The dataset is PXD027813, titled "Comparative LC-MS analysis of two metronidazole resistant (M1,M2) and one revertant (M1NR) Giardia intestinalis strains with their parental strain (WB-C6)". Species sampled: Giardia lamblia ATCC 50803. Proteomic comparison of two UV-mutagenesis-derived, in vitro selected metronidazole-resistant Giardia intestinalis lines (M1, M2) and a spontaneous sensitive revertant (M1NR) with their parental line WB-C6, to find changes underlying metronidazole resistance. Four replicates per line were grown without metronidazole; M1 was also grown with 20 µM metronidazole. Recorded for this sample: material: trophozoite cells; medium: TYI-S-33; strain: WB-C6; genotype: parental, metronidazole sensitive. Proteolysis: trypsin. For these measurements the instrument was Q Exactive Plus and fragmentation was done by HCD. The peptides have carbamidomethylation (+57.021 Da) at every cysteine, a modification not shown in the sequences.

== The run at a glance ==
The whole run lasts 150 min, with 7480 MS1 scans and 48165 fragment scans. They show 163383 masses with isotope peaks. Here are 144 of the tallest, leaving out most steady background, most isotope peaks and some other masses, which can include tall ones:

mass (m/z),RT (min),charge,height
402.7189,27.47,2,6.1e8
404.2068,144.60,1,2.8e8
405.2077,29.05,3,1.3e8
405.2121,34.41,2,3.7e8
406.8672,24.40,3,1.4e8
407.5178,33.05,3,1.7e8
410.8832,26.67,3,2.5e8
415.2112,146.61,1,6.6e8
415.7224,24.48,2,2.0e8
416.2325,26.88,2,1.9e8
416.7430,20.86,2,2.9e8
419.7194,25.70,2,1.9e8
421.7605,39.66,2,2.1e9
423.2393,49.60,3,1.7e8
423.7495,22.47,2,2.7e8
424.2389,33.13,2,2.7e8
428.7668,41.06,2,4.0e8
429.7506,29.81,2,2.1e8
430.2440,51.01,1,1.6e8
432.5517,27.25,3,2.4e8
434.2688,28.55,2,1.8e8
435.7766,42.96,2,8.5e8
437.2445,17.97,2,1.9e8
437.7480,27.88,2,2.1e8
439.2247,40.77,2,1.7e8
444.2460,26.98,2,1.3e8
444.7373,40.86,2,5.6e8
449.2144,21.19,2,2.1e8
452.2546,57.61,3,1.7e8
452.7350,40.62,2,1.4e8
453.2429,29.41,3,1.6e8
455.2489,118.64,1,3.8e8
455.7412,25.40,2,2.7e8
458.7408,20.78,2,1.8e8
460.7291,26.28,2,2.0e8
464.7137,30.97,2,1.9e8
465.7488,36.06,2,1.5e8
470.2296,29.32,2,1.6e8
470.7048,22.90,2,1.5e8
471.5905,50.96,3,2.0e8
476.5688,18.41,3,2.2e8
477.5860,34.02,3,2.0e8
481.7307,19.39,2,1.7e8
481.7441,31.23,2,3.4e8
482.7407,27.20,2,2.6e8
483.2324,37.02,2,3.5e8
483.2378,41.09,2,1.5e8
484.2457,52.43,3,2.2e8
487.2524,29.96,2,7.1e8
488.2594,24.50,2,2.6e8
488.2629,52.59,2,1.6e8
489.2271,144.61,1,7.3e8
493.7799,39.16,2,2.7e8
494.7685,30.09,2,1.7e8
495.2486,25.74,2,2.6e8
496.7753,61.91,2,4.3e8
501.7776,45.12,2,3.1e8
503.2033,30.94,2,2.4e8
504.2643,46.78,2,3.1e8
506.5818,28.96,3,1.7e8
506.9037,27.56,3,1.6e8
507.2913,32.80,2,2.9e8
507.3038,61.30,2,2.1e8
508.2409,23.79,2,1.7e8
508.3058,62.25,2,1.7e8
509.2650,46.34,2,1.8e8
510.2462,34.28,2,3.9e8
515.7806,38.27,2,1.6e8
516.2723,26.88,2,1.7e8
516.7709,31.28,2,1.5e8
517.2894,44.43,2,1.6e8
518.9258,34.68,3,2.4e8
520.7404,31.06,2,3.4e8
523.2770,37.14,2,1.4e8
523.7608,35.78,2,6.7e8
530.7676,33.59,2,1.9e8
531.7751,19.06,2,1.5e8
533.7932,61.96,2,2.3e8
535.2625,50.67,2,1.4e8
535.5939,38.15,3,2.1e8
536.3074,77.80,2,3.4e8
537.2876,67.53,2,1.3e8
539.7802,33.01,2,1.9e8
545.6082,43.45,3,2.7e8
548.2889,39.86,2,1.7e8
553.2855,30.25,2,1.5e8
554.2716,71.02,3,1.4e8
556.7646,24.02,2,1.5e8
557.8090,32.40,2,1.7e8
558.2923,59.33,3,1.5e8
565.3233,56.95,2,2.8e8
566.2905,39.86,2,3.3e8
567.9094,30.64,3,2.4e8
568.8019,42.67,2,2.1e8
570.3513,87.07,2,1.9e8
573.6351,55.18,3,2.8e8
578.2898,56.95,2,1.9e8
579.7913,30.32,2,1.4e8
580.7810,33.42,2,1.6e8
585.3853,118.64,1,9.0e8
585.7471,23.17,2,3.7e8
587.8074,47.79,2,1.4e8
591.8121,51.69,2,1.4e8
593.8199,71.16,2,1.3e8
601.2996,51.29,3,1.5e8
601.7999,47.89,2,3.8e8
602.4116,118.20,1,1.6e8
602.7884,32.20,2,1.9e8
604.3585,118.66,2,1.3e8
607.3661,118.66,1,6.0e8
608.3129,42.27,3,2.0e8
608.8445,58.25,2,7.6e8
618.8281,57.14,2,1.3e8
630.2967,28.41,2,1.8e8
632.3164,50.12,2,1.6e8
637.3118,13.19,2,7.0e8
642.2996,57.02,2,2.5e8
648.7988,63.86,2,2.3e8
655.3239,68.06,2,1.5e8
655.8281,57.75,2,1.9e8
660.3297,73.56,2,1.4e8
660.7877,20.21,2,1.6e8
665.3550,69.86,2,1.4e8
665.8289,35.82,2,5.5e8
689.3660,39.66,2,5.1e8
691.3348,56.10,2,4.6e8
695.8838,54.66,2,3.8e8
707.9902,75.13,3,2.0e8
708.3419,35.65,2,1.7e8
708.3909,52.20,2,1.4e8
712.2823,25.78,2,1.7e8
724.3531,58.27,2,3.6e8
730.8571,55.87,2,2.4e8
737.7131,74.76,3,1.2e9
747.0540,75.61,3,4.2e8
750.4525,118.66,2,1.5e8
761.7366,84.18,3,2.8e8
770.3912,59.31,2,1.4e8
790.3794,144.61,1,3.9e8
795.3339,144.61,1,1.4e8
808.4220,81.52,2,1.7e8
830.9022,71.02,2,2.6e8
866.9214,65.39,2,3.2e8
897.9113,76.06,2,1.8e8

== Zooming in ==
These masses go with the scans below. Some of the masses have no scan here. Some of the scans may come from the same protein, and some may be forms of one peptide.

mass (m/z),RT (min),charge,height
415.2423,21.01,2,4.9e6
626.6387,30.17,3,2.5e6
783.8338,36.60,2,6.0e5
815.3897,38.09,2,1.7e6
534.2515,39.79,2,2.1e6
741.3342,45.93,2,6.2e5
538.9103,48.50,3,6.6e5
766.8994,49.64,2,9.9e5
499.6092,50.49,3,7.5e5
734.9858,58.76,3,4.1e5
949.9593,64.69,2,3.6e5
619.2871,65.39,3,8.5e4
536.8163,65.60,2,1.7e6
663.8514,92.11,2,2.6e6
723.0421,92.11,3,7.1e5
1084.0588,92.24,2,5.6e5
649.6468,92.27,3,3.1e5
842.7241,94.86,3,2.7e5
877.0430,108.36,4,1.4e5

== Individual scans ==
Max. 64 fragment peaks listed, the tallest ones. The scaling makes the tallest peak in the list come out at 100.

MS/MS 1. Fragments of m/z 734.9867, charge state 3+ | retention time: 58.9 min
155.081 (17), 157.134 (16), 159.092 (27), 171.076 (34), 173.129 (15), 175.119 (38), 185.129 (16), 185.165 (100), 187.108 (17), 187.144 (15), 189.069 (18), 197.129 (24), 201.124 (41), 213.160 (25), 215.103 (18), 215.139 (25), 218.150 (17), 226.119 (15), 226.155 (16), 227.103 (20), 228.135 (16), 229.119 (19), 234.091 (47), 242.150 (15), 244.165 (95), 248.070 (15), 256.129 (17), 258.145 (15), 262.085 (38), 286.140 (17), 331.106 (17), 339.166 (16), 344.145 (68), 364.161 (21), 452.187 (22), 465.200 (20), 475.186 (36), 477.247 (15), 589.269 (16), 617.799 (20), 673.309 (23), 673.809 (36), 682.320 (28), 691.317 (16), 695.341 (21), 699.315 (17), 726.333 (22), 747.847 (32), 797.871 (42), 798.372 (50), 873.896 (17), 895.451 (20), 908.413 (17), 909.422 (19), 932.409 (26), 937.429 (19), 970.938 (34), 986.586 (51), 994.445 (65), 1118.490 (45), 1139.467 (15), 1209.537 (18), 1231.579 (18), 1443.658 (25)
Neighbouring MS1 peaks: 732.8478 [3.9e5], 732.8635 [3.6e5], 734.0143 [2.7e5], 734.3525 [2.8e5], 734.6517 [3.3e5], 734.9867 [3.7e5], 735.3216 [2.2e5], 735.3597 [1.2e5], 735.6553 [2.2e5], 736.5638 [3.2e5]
Peak annotations: none made
Rank 1: unknown

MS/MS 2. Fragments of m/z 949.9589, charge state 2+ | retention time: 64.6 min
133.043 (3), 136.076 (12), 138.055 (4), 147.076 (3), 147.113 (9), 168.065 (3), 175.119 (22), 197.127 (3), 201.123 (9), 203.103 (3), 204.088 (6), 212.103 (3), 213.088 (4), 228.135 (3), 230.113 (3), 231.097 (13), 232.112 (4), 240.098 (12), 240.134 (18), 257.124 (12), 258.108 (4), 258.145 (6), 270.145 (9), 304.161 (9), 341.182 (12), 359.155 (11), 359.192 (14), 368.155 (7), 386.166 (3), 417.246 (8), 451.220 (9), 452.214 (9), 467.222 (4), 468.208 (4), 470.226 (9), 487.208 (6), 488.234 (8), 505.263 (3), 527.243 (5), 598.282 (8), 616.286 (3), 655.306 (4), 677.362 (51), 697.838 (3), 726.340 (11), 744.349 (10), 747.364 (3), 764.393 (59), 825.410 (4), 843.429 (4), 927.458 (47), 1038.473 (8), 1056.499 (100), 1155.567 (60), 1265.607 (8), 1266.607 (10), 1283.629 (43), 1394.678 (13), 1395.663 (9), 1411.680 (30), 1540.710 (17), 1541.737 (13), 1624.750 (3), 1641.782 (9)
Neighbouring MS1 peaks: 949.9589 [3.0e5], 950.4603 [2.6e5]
Peak annotations: 136.076 -> Imm-Y, 175.119 -> y1, 201.123 -> VT internal, 203.103 -> TE-CO internal, 213.088 -> TE-H2O internal, 228.135 -> QV internal, 230.113 -> EQ-CO internal, 231.097 -> TE internal, 240.098 -> EQ-H2O internal, 240.134 -> b3-H2O, 257.124 -> QQ internal, 258.108 -> EQ internal, 258.145 -> b3, 304.161 -> y2, 341.182 -> b4-H2O, 359.155 -> TEQ internal, 359.192 -> b4, 368.155 -> EQQ-H2O internal, 386.166 -> EQQ internal, 417.246 -> y3, 470.226 -> b5-H2O, 488.234 -> b5, 598.282 -> b6-H2O, 616.286 -> b6, 677.362 -> y5, 697.838 -> y11-NH3²⁺, 726.340 -> b7-H2O, 744.349 -> b7, 747.364 -> y6-NH3, 764.393 -> y6, 825.410 -> b8-H2O, 843.429 -> b8, 927.458 -> y7, 1056.499 -> y8, 1155.567 -> y9, 1265.607 -> y10-H2O, 1266.607 -> y10-NH3, 1283.629 -> y10, 1411.680 -> y11, 1540.710 -> y12, 1624.750 -> y13-NH3, 1641.782 -> y13
Rank 1: ASVTEQQVEYSPYLER - firm, 99%
Source protein: Uncharacterized protein (GL50803_0016230, A8BYF7)

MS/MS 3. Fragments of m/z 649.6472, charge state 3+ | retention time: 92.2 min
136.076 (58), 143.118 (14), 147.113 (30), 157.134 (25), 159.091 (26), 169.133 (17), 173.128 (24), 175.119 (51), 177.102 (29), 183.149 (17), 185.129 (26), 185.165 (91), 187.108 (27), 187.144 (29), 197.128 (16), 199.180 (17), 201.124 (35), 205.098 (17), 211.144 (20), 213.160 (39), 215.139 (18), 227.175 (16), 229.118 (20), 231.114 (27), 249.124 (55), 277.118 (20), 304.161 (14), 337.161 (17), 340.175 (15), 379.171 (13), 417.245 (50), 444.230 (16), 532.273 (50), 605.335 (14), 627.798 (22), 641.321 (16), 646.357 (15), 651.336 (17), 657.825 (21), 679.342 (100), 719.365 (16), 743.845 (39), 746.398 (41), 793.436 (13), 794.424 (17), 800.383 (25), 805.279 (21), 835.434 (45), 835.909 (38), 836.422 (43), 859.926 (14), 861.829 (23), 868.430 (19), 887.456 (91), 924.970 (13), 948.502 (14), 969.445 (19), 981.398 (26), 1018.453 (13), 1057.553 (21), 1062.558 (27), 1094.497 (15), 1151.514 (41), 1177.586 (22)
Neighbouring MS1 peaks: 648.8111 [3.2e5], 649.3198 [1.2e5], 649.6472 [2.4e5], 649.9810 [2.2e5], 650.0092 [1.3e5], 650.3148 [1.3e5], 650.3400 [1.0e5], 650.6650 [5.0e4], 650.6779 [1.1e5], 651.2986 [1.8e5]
Peak annotations: 175.119 -> y1, 249.124 -> a2, 277.118 -> b2, 304.161 -> y2, 340.175 -> y5²⁺, 417.245 -> y3, 532.273 -> y4, 657.825 -> y12²⁺, 679.342 -> y5, 743.845 -> y14²⁺, 800.383 -> y15²⁺, 835.434 -> y7, 835.909 -> y16²⁺, 981.398 -> b10-H2O, 1062.558 -> y10, 1094.497 -> b11-H2O, 1151.514 -> b12-H2O, 1177.586 -> y11
Rank 1: EFAIGDHN(deam)GGLGVFDIER - firm, 98%
Source protein: Uncharacterized protein (GL50803_003531, A8BX05)

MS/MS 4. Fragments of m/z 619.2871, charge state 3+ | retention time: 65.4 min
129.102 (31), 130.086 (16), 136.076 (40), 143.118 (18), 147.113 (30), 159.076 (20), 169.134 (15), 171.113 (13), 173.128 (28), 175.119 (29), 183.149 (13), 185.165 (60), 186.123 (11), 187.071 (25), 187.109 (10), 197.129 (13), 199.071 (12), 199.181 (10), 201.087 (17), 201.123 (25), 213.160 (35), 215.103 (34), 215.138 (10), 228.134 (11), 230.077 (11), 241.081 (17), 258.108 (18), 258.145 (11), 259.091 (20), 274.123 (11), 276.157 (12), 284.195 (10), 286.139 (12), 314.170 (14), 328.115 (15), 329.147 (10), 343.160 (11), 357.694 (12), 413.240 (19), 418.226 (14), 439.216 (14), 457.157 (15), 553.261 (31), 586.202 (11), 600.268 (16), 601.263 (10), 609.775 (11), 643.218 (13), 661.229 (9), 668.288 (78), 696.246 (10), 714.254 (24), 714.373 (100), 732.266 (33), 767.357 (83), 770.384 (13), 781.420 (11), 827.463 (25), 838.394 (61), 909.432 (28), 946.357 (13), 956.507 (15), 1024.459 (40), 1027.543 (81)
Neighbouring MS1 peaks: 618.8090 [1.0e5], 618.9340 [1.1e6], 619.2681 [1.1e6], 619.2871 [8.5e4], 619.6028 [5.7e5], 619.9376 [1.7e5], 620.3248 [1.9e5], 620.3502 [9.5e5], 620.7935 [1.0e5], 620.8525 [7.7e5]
Peak annotations: none made
Rank 1: none found

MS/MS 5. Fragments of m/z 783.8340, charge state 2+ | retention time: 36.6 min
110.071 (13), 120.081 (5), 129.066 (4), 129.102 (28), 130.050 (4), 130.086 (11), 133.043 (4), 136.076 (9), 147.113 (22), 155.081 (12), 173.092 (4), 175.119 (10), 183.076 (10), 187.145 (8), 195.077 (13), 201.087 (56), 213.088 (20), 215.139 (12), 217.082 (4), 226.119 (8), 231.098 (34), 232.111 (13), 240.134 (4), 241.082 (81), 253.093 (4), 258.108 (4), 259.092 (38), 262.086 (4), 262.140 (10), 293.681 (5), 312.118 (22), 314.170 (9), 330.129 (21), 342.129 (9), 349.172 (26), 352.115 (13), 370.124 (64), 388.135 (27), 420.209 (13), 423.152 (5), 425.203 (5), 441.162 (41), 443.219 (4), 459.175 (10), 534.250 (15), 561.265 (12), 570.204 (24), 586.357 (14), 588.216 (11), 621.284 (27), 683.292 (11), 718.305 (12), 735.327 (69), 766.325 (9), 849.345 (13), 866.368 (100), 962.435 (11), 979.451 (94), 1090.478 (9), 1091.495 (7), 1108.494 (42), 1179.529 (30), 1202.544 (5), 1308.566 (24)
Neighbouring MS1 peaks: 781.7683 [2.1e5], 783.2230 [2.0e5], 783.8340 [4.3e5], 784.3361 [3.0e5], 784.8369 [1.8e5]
Peak annotations: 129.102 -> y1-H2O, 130.086 -> y1-NH3, 147.113 -> y1, 173.092 -> EA-CO internal, 183.076 -> EA-H2O internal, 201.087 -> EA internal, 231.098 -> a2, 241.082 -> b2-H2O, 259.092 -> b2, 262.140 -> y2, 312.118 -> EEA-H2O internal, 314.170 -> AEL internal, 330.129 -> EEA internal, 349.172 -> y3, 370.124 -> b3-H2O, 388.135 -> b3, 420.209 -> y4, 441.162 -> b4-H2O, 459.175 -> b4, 534.250 -> y5, 570.204 -> b5-H2O, 588.216 -> b5, 621.284 -> y6, 683.292 -> b6-H2O, 718.305 -> y7-NH3, 735.327 -> y7, 849.345 -> y8-NH3, 866.368 -> y8, 979.451 -> y9, 1090.478 -> y10-H2O, 1108.494 -> y10, 1179.529 -> y11, 1308.566 -> y12
Rank 1: EEEAELMNSNASDK - firm, 99%
Source protein: Uncharacterized protein (GL50803_0016230, A8BYF7)

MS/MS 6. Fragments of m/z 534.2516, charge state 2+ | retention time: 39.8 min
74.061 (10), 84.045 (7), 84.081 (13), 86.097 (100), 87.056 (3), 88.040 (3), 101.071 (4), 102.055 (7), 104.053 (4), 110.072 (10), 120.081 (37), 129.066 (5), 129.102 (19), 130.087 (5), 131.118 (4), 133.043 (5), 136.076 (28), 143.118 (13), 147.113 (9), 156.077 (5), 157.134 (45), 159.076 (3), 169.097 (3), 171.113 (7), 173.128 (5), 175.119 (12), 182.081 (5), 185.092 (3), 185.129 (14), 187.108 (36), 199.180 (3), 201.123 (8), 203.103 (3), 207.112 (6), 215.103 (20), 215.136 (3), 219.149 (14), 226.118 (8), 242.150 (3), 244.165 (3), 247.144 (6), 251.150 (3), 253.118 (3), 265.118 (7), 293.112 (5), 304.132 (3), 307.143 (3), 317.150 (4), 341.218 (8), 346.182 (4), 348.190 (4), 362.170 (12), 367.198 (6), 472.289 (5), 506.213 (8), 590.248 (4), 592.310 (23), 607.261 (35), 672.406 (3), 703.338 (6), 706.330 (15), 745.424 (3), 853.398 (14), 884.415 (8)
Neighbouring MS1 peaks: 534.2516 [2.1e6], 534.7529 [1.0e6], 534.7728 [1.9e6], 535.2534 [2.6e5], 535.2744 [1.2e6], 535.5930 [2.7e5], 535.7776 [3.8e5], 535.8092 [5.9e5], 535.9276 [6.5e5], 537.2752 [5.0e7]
Peak annotations: 74.061 -> Imm-T, 88.040 -> a1, 120.081 -> Imm-F, 133.043 -> Imm-C(cam), 175.119 -> y1, 187.108 -> a2, 215.103 -> b2, 304.132 -> y6²⁺, 346.182 -> y4, 362.170 -> b3, 506.213 -> y5, 607.261 -> y6, 706.330 -> y7, 853.398 -> y8
Rank 1: DVFVTCGGGR - firm, 99%
Source protein: Uncharacterized protein (GL50803_003531, A8BX05)
Likely interfering peptide: AIYEPQYGK [z=2] - 147.113 -> y1, 185.129 -> b2, 348.190 -> b3, 367.198 -> y3, 592.310 -> y5, 884.415 -> y7

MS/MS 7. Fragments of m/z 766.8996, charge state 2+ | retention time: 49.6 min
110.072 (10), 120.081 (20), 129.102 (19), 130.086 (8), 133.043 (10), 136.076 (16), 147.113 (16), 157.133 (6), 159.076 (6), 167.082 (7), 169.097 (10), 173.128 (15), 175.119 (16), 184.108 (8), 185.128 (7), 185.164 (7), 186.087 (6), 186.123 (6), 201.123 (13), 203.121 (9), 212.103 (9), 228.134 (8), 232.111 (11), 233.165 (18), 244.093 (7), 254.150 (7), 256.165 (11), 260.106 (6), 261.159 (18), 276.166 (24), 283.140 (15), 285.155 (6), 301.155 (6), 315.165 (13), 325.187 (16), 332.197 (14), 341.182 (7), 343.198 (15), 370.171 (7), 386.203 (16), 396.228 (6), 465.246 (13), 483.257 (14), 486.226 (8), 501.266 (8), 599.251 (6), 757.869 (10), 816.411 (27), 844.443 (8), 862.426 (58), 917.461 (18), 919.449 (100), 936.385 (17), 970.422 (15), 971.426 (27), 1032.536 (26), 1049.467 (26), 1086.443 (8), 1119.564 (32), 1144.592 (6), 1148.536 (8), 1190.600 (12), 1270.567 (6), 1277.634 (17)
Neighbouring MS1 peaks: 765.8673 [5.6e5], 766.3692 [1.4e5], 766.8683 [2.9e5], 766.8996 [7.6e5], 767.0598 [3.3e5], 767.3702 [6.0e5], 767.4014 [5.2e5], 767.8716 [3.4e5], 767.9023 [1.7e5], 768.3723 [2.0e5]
Peak annotations: 175.119 -> y1, 256.165 -> b3, 276.166 -> y2, 325.187 -> b4-H2O, 343.198 -> b4, 396.228 -> b5-H2O, 483.257 -> b6-H2O, 501.266 -> b6, 862.426 -> y8, 919.449 -> y9, 1032.536 -> y10, 1119.564 -> y11, 1190.600 -> y12, 1277.634 -> y13
Rank 1: AAISASLGPSSSEVTR - firm, 99%
Source protein: Uncharacterized protein (GL50803_007035, A0A644EY49)

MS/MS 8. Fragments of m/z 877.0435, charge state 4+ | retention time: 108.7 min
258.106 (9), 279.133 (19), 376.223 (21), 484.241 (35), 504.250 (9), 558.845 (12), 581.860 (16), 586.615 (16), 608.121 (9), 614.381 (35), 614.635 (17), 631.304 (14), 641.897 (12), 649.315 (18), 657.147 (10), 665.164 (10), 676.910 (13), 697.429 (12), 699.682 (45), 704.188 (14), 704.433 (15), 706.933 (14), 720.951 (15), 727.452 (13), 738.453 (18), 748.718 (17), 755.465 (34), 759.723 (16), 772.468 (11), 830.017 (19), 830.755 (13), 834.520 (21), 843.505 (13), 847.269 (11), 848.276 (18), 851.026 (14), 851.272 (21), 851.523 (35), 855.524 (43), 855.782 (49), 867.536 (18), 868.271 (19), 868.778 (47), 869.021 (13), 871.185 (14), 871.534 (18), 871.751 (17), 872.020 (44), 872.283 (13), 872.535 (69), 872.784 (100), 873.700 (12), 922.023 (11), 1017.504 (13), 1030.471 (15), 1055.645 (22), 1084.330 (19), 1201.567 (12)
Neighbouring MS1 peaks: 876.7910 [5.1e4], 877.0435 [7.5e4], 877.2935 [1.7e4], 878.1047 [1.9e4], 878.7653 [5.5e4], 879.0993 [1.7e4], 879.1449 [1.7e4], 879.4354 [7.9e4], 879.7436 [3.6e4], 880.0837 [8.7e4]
Peak annotations: none made
Rank 1: not identified

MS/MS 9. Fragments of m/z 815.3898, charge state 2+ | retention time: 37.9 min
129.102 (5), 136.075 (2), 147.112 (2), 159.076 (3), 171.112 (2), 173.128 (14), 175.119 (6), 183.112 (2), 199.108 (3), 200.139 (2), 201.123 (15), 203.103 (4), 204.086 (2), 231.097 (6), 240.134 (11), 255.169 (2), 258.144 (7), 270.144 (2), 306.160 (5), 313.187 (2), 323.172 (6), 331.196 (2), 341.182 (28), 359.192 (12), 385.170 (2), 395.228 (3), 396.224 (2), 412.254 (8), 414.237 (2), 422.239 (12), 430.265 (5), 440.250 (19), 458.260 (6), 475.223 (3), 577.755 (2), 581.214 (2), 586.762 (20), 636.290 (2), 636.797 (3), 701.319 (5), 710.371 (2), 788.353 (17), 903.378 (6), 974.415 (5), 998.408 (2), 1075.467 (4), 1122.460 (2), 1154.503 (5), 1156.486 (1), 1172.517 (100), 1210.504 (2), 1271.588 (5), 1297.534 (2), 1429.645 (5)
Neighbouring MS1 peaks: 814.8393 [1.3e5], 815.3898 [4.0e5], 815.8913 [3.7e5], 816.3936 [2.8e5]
Peak annotations: 159.076 -> GT internal, 171.112 -> PT-CO internal, 173.128 -> a2, 175.119 -> y1, 183.112 -> b2-H2O, 199.108 -> PT internal, 201.123 -> b2, 240.134 -> b3-H2O, 258.144 -> b3, 270.144 -> PTA internal, 331.196 -> a4, 341.182 -> b4-H2O, 359.192 -> b4, 385.170 -> PTAD internal, 430.265 -> a5, 440.250 -> b5-H2O, 458.260 -> b5, 475.223 -> y4, 577.755 -> y11-H2O²⁺, 586.762 -> y11²⁺, 636.290 -> y12²⁺, 636.797 -> y12²⁺+i, 701.319 -> y6, 788.353 -> y7, 903.378 -> y8, 974.415 -> y9, 1075.467 -> y10, 1154.503 -> y11-H2O, 1172.517 -> y11, 1271.588 -> y12, 1429.645 -> y14
Rank 1: TVGTVPTADSPENADR - firm, 99%
Source protein: Uncharacterized protein (GL50803_007035, A0A644EY49)

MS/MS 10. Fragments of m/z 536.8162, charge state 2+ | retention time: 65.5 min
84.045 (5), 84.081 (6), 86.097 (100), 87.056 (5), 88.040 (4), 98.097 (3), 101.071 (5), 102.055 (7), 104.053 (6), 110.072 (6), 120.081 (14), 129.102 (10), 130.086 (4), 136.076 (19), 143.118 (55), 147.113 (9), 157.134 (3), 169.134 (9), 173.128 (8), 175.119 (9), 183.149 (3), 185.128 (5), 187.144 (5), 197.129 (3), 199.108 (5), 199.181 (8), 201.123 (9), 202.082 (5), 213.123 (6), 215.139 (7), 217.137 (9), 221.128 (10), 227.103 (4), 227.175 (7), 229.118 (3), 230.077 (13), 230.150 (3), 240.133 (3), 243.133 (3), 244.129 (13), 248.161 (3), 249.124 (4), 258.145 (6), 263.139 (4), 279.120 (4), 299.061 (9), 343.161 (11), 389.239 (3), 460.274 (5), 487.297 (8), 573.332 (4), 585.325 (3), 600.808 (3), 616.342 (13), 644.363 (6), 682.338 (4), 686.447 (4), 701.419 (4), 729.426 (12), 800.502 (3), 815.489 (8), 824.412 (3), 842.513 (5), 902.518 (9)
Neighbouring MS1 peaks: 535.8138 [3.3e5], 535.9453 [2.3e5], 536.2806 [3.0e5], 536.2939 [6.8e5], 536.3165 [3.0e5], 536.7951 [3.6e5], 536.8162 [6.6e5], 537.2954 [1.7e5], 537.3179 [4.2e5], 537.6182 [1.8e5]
Peak annotations: none made
Rank 1: none found

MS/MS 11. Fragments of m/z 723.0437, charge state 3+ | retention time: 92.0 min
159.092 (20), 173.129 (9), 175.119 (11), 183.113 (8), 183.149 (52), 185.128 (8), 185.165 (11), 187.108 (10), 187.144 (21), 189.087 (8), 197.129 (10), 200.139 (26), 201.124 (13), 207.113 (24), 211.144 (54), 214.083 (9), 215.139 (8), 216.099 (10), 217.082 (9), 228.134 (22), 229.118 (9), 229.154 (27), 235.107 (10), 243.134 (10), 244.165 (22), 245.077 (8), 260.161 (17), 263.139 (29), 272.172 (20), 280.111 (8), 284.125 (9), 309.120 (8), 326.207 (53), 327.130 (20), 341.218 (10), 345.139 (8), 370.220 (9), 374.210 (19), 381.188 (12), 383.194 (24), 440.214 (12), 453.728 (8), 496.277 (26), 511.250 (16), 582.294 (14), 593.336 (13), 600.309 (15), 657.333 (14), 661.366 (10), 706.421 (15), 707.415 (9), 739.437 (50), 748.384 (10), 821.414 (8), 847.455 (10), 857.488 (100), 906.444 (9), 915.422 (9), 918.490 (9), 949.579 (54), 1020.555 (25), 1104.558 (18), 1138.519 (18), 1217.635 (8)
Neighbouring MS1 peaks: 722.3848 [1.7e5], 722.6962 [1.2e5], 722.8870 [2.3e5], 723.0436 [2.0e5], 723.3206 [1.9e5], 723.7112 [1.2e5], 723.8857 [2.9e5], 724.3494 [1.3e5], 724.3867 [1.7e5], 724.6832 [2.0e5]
Peak annotations: 159.092 -> Imm-W, 189.087 -> a2, 216.099 -> GSA internal, 217.082 -> b2, 244.165 -> y2, 284.125 -> PDA internal, 327.130 -> b3-H2O, 345.139 -> b3, 370.220 -> y7²⁺, 383.194 -> PDAV internal, 440.214 -> b4-H2O, 496.277 -> PDAVI internal, 511.250 -> b5-H2O, 582.294 -> b6-H2O, 600.309 -> b6, 739.437 -> y7, 915.422 -> b8, 949.579 -> y9
Rank 1: ESQLAAWESGSAPIPDAVIPK as its M+1 isotope - good, 90%
Source protein: Helix-turn-helix domain-containing protein (GL50803_002732, A8BZ03)

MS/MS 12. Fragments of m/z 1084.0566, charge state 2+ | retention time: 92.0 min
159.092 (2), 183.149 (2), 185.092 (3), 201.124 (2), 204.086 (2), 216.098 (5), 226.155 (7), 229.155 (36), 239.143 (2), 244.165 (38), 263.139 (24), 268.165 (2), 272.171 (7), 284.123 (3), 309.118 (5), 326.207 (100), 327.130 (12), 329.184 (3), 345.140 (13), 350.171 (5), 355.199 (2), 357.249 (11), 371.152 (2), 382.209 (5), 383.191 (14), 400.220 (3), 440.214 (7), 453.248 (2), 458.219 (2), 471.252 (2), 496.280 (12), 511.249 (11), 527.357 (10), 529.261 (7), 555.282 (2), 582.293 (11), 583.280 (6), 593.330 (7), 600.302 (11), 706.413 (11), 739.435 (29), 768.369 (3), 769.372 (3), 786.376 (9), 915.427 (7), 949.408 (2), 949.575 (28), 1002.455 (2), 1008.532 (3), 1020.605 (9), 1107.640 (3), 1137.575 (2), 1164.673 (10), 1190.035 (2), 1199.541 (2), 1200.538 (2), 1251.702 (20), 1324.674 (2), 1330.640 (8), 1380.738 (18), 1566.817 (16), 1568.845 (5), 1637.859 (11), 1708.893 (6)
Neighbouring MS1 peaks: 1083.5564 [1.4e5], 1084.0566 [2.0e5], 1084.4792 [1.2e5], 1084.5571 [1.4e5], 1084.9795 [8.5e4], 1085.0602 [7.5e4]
Peak annotations: 159.092 -> Imm-W, 216.098 -> SQ internal, 226.155 -> y2-H2O, 244.165 -> y2, 284.123 -> PDA internal, 327.130 -> b3-H2O, 329.184 -> SQL internal, 345.140 -> b3, 357.249 -> y3, 383.191 -> PDAV internal, 400.220 -> SQLA internal, 440.214 -> b4-H2O, 458.219 -> b4, 496.280 -> PDAVI internal, 511.249 -> b5-H2O, 527.357 -> y5, 529.261 -> b5, 582.293 -> b6-H2O, 583.280 -> b6-NH3, 593.330 -> PIPDAV internal, 600.302 -> b6, 739.435 -> y7, 768.369 -> b7-H2O, 769.372 -> b7-H2O+i, 786.376 -> b7, 915.427 -> b8, 949.575 -> y9, 1002.455 -> b9, 1020.605 -> y10, 1107.640 -> y11, 1164.673 -> y12, 1199.541 -> b12-H2O, 1200.538 -> b12-NH3, 1251.702 -> y13, 1380.738 -> y14, 1566.817 -> y15, 1637.859 -> y16, 1708.893 -> y17
Rank 1: ESQLAAWESGSAPIPDAVIPK as its M+1 isotope - firm, 99%
Source protein: Helix-turn-helix domain-containing protein (GL50803_002732, A8BZ03)

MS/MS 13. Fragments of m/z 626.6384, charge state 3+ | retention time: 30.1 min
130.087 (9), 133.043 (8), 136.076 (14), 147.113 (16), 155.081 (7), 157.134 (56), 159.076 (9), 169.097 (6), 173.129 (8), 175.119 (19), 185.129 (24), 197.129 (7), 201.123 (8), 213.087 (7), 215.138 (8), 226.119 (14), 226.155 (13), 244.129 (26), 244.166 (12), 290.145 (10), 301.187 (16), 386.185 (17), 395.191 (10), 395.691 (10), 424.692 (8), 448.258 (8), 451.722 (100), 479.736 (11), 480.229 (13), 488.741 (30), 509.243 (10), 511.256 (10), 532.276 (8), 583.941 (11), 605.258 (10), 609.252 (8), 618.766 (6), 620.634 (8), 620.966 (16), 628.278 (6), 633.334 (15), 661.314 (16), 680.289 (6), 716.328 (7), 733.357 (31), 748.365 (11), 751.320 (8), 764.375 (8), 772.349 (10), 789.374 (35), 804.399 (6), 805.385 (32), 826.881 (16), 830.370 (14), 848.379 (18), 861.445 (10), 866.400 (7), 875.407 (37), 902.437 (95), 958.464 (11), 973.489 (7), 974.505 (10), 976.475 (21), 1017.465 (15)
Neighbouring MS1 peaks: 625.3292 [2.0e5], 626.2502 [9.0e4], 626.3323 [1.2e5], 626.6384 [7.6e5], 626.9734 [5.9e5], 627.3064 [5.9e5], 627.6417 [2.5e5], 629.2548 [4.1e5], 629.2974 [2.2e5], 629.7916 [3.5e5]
Peak annotations: 130.087 -> y1-NH3, 136.076 -> Imm-Y, 147.113 -> y1, 155.081 -> PG internal, 159.076 -> GT internal, 169.097 -> b4-NH3²⁺, 213.087 -> DP internal, 226.119 -> PAG internal, 226.155 -> b2, 244.129 -> DK internal, 244.166 -> y2, 301.187 -> y3, 448.258 -> y4, 451.722 -> y9²⁺, 479.736 -> b9-H2O²⁺, 480.229 -> b9-NH3²⁺, 488.741 -> b9²⁺, 583.941 -> y17³⁺, 605.258 -> PAGTYD internal, 620.634 -> p-H2O³⁺, 620.966 -> p-NH3³⁺, 633.334 -> y6, 716.328 -> b7-NH3, 733.357 -> b7, 748.365 -> y7, 805.385 -> y8, 826.881 -> y16²⁺, 861.445 -> b8, 866.400 -> b17²⁺, 875.407 -> y17²⁺, 902.437 -> y9, 958.464 -> b9-H2O, 976.475 -> b9, 1017.465 -> y10
Rank 1: KPAGTYDKDPGDNAFGPK - firm, 99%
Source protein: Helix-turn-helix domain-containing protein (GL50803_002732, A8BZ03)

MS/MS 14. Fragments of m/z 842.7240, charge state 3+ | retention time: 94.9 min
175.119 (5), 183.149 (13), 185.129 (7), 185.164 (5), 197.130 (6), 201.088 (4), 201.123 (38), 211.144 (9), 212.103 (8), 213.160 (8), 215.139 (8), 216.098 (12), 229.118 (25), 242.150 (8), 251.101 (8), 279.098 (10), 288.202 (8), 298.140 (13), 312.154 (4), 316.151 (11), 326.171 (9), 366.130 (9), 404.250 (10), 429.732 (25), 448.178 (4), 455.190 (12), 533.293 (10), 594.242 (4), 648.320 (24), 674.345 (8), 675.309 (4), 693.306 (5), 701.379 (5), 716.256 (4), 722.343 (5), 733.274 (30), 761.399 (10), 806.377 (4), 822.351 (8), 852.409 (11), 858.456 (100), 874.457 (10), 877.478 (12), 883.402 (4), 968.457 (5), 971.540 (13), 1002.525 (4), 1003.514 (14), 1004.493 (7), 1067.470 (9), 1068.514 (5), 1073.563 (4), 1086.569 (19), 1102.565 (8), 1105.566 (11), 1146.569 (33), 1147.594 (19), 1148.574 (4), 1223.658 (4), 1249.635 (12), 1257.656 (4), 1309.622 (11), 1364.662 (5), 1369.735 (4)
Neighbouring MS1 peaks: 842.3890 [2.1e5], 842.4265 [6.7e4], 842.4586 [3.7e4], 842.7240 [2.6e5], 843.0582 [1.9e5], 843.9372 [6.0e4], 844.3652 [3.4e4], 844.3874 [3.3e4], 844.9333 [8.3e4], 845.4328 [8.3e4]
Peak annotations: 183.149 -> LP-CO internal, 201.123 -> a2, 211.144 -> LP internal, 212.103 -> PN internal, 229.118 -> b2, 251.101 -> SY internal, 279.098 -> YD internal, 298.140 -> b3-H2O, 316.151 -> b3, 326.171 -> VEP internal, 366.130 -> SYD internal, 404.250 -> y4, 429.732 -> y8²⁺, 455.190 -> PNGAD internal, 533.293 -> y5, 594.242 -> b5, 648.320 -> y6, 693.306 -> b6, 761.399 -> y7, 822.351 -> b7, 852.409 -> y16²⁺, 858.456 -> y8, 971.540 -> y9, 1086.569 -> y10, 1249.635 -> y11, 1364.662 -> y12
Rank 1: DLSYDVEPNGADYDLPIDEGSLK as its M+1 isotope - firm, 99%
Source protein: Uncharacterized protein (GL50803_0016230, A8BYF7)

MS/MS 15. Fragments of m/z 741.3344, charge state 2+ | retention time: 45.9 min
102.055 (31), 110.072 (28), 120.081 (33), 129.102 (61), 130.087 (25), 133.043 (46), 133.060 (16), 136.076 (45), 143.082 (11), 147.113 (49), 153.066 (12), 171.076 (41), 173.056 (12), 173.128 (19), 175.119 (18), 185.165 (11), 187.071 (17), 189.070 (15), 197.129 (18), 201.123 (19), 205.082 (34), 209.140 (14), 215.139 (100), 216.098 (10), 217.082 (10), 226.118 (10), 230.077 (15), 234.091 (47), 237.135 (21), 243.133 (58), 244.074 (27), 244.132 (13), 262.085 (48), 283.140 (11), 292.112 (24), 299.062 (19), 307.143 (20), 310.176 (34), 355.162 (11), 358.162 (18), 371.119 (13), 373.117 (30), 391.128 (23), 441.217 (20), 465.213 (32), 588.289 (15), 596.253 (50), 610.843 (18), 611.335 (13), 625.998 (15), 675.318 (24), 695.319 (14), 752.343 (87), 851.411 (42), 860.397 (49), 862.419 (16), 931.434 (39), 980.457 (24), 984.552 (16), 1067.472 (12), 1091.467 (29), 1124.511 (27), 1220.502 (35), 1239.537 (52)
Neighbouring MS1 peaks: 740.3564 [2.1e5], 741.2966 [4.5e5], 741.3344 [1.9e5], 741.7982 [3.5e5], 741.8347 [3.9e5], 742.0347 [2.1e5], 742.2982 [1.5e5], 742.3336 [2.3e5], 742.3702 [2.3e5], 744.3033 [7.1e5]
Peak annotations: 102.055 -> Imm-E, 129.102 -> y1-H2O, 130.087 -> y1-NH3, 133.043 -> Imm-C(cam), 147.113 -> y1, 215.139 -> a2, 243.133 -> b2, 307.143 -> y2, 358.162 -> b3, 465.213 -> y4, 596.253 -> y5, 695.319 -> y6, 752.343 -> y7, 851.411 -> y8, 980.457 -> y9, 1124.511 -> y11, 1239.537 -> y12
Rank 1: LEDGSEVGVMGTCK - firm, 99%
Source protein: Uncharacterized protein (GL50803_003531, A8BX05)

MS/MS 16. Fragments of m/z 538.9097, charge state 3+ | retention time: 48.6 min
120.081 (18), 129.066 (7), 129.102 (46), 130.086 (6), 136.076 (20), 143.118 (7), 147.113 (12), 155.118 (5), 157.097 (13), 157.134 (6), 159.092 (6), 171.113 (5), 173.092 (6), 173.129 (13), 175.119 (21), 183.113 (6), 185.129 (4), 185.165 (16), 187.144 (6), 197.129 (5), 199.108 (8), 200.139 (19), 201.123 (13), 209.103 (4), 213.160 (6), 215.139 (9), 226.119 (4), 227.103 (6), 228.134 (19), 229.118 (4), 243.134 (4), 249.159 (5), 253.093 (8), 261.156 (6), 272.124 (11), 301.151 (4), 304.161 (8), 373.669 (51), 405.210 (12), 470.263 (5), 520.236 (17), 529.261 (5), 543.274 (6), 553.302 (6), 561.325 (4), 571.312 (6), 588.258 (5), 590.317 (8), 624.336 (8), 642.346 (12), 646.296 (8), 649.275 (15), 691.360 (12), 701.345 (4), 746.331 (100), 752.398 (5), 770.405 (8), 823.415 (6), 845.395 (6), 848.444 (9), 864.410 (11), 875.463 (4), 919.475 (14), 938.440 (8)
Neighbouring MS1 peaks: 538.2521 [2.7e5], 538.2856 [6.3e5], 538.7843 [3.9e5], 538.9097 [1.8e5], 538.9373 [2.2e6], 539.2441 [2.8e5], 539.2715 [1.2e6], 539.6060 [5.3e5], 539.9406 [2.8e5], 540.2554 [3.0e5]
Peak annotations: 120.081 -> Imm-F, 129.102 -> y1-H2O, 130.086 -> y1-NH3, 147.113 -> y1, 209.103 -> b2, 261.156 -> y3, 543.274 -> y10-H2O²⁺, 646.296 -> y12²⁺
Rank 1: AHDGMVHCLDAFGGK - good, 90%
Source protein: Uncharacterized protein (GL50803_003531, A8BX05)
Likely interfering peptide: VQLETAQVPEDTER [z=3] - 175.119 -> y1, 228.134 -> b2, 304.161 -> y2, 405.210 -> y3, 470.263 -> b4, 520.236 -> y4, 571.312 -> b5, 642.346 -> b6, 649.275 -> y5, 746.331 -> y6, 770.405 -> b7, 845.395 -> y7

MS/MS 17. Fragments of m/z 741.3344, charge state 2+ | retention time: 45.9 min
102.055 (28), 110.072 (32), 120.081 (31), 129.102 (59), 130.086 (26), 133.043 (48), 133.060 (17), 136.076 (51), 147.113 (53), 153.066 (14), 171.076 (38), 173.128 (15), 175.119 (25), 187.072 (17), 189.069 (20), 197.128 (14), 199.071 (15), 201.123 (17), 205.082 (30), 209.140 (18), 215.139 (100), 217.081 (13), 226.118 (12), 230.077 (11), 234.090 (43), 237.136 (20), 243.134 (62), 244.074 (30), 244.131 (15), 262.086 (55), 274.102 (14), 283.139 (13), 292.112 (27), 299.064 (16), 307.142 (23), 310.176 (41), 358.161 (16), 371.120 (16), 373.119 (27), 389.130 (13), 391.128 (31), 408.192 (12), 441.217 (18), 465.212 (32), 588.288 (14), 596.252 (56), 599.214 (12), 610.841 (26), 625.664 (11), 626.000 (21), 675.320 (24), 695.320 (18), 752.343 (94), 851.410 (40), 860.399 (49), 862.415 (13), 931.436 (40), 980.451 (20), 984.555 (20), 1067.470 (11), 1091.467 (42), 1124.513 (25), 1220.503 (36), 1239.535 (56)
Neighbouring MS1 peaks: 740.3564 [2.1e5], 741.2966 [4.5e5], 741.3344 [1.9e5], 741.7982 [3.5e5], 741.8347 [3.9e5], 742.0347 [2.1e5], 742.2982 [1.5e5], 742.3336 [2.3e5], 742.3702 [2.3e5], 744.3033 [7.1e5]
Same precursor as scan 15 and at about the same time. Recurring here: that scan's y4, y5, y6, y7, y8, y9, y11 and y12.
Peak annotations: 102.055 -> Imm-E, 129.102 -> y1-H2O, 130.086 -> y1-NH3, 133.043 -> Imm-C(cam), 147.113 -> y1, 215.139 -> a2, 243.134 -> b2, 274.102 -> GSE internal, 307.142 -> y2, 358.161 -> b3, 389.130 -> EDGS internal, 408.192 -> y3, 465.212 -> y4, 596.252 -> y5, 695.320 -> y6, 752.343 -> y7, 851.410 -> y8, 980.451 -> y9, 1124.513 -> y11, 1239.535 -> y12
Rank 1: LEDGSEVGVMGTCK - firm, 99%
Source protein: Uncharacterized protein (GL50803_003531, A8BX05)

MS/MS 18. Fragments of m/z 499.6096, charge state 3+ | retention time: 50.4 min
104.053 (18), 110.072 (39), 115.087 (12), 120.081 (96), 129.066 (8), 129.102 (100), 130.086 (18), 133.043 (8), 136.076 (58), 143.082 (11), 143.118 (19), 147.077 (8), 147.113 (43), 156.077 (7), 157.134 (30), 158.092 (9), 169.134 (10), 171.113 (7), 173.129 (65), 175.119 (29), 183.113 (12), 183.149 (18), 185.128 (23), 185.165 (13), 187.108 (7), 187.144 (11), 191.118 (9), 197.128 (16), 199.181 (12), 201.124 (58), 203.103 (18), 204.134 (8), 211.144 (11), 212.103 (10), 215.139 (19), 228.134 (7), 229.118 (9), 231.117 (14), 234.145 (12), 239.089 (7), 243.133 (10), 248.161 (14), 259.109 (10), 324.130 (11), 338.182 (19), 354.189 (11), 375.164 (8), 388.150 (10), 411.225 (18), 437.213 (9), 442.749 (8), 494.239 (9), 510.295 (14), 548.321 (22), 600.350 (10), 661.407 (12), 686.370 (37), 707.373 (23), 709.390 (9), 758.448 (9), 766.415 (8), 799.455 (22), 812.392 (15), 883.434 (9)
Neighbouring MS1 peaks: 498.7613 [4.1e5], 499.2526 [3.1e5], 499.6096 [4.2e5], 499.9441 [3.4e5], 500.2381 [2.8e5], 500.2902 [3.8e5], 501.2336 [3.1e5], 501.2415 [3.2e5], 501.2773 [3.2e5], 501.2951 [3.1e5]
Peak annotations: 110.072 -> Imm-H, 129.102 -> y1-H2O, 130.086 -> y1-NH3, 136.076 -> Imm-Y, 147.113 -> y1, 173.129 -> a2, 183.113 -> b2-H2O, 201.124 -> b2, 234.145 -> y2, 338.182 -> b3, 354.189 -> y6²⁺, 375.164 -> PNY internal, 548.321 -> b5, 661.407 -> b6, 707.373 -> y6
Rank 1: SIHPIIEPNYVSK - firm, 99%
Source protein: Uncharacterized protein (GL50803_0016230, A8BYF7)

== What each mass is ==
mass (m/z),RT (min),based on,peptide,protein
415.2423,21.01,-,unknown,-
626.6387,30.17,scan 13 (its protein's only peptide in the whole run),KPAGTYDKDPGDNAFGPK,Helix-turn-helix domain-containing protein (A8BZ03) (rests on one peptide)
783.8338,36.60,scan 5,EEEAELMNSNASDK,Uncharacterized protein (A8BYF7)
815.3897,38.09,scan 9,TVGTVPTADSPENADR,Uncharacterized protein (A0A644EY49)
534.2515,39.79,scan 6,DVFVTCGGGR,Uncharacterized protein (A8BX05)
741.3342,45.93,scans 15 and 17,LEDGSEVGVMGTCK,Uncharacterized protein (A8BX05)
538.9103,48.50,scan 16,AHDGMVHCLDAFGGK,Uncharacterized protein (A8BX05)
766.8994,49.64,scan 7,AAISASLGPSSSEVTR,Uncharacterized protein (A0A644EY49)
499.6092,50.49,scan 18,SIHPIIEPNYVSK,Uncharacterized protein (A8BYF7)
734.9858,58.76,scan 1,unknown,-
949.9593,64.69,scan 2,ASVTEQQVEYSPYLER,Uncharacterized protein (A8BYF7)
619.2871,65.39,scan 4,unknown,-
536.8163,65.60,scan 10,unknown,-
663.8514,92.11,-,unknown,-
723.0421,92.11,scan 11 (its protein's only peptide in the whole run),ESQLAAWESGSAPIPDAVIPK as its M+1 isotope,Helix-turn-helix domain-containing protein (A8BZ03) (rests on one peptide)
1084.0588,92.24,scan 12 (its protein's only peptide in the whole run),ESQLAAWESGSAPIPDAVIPK as its M+1 isotope,Helix-turn-helix domain-containing protein (A8BZ03) (rests on one peptide)
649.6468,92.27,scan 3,EFAIGDHN(deam)GGLGVFDIER,Uncharacterized protein (A8BX05)
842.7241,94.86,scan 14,DLSYDVEPNGADYDLPIDEGSLK as its M+1 isotope,Uncharacterized protein (A8BYF7)
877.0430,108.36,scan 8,unknown,-

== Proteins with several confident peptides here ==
- Scans 2, 5, 14 and 18: 4 peptides of Uncharacterized protein (GL50803_0016230, A8BYF7). These scans cover residues 114-129, 525-537, 580-593 and 838-860 of its 889 residues.
- Scans 3, 6, 15, 16 and 17: 4 peptides of Uncharacterized protein (GL50803_003531, A8BX05). These scans cover residues 84-101, 111-125, 292-301 and 317-330 of its 376 residues.
- Scans 7 and 9: 2 peptides of Uncharacterized protein (GL50803_007035, A0A644EY49). These scans cover residues 143-158 and 252-267 of its 512 residues.
- Scans 11, 12 and 13: 2 peptides of Helix-turn-helix domain-containing protein (GL50803_002732, A8BZ03). These scans cover residues 22-39 and 71-91 of its 107 residues.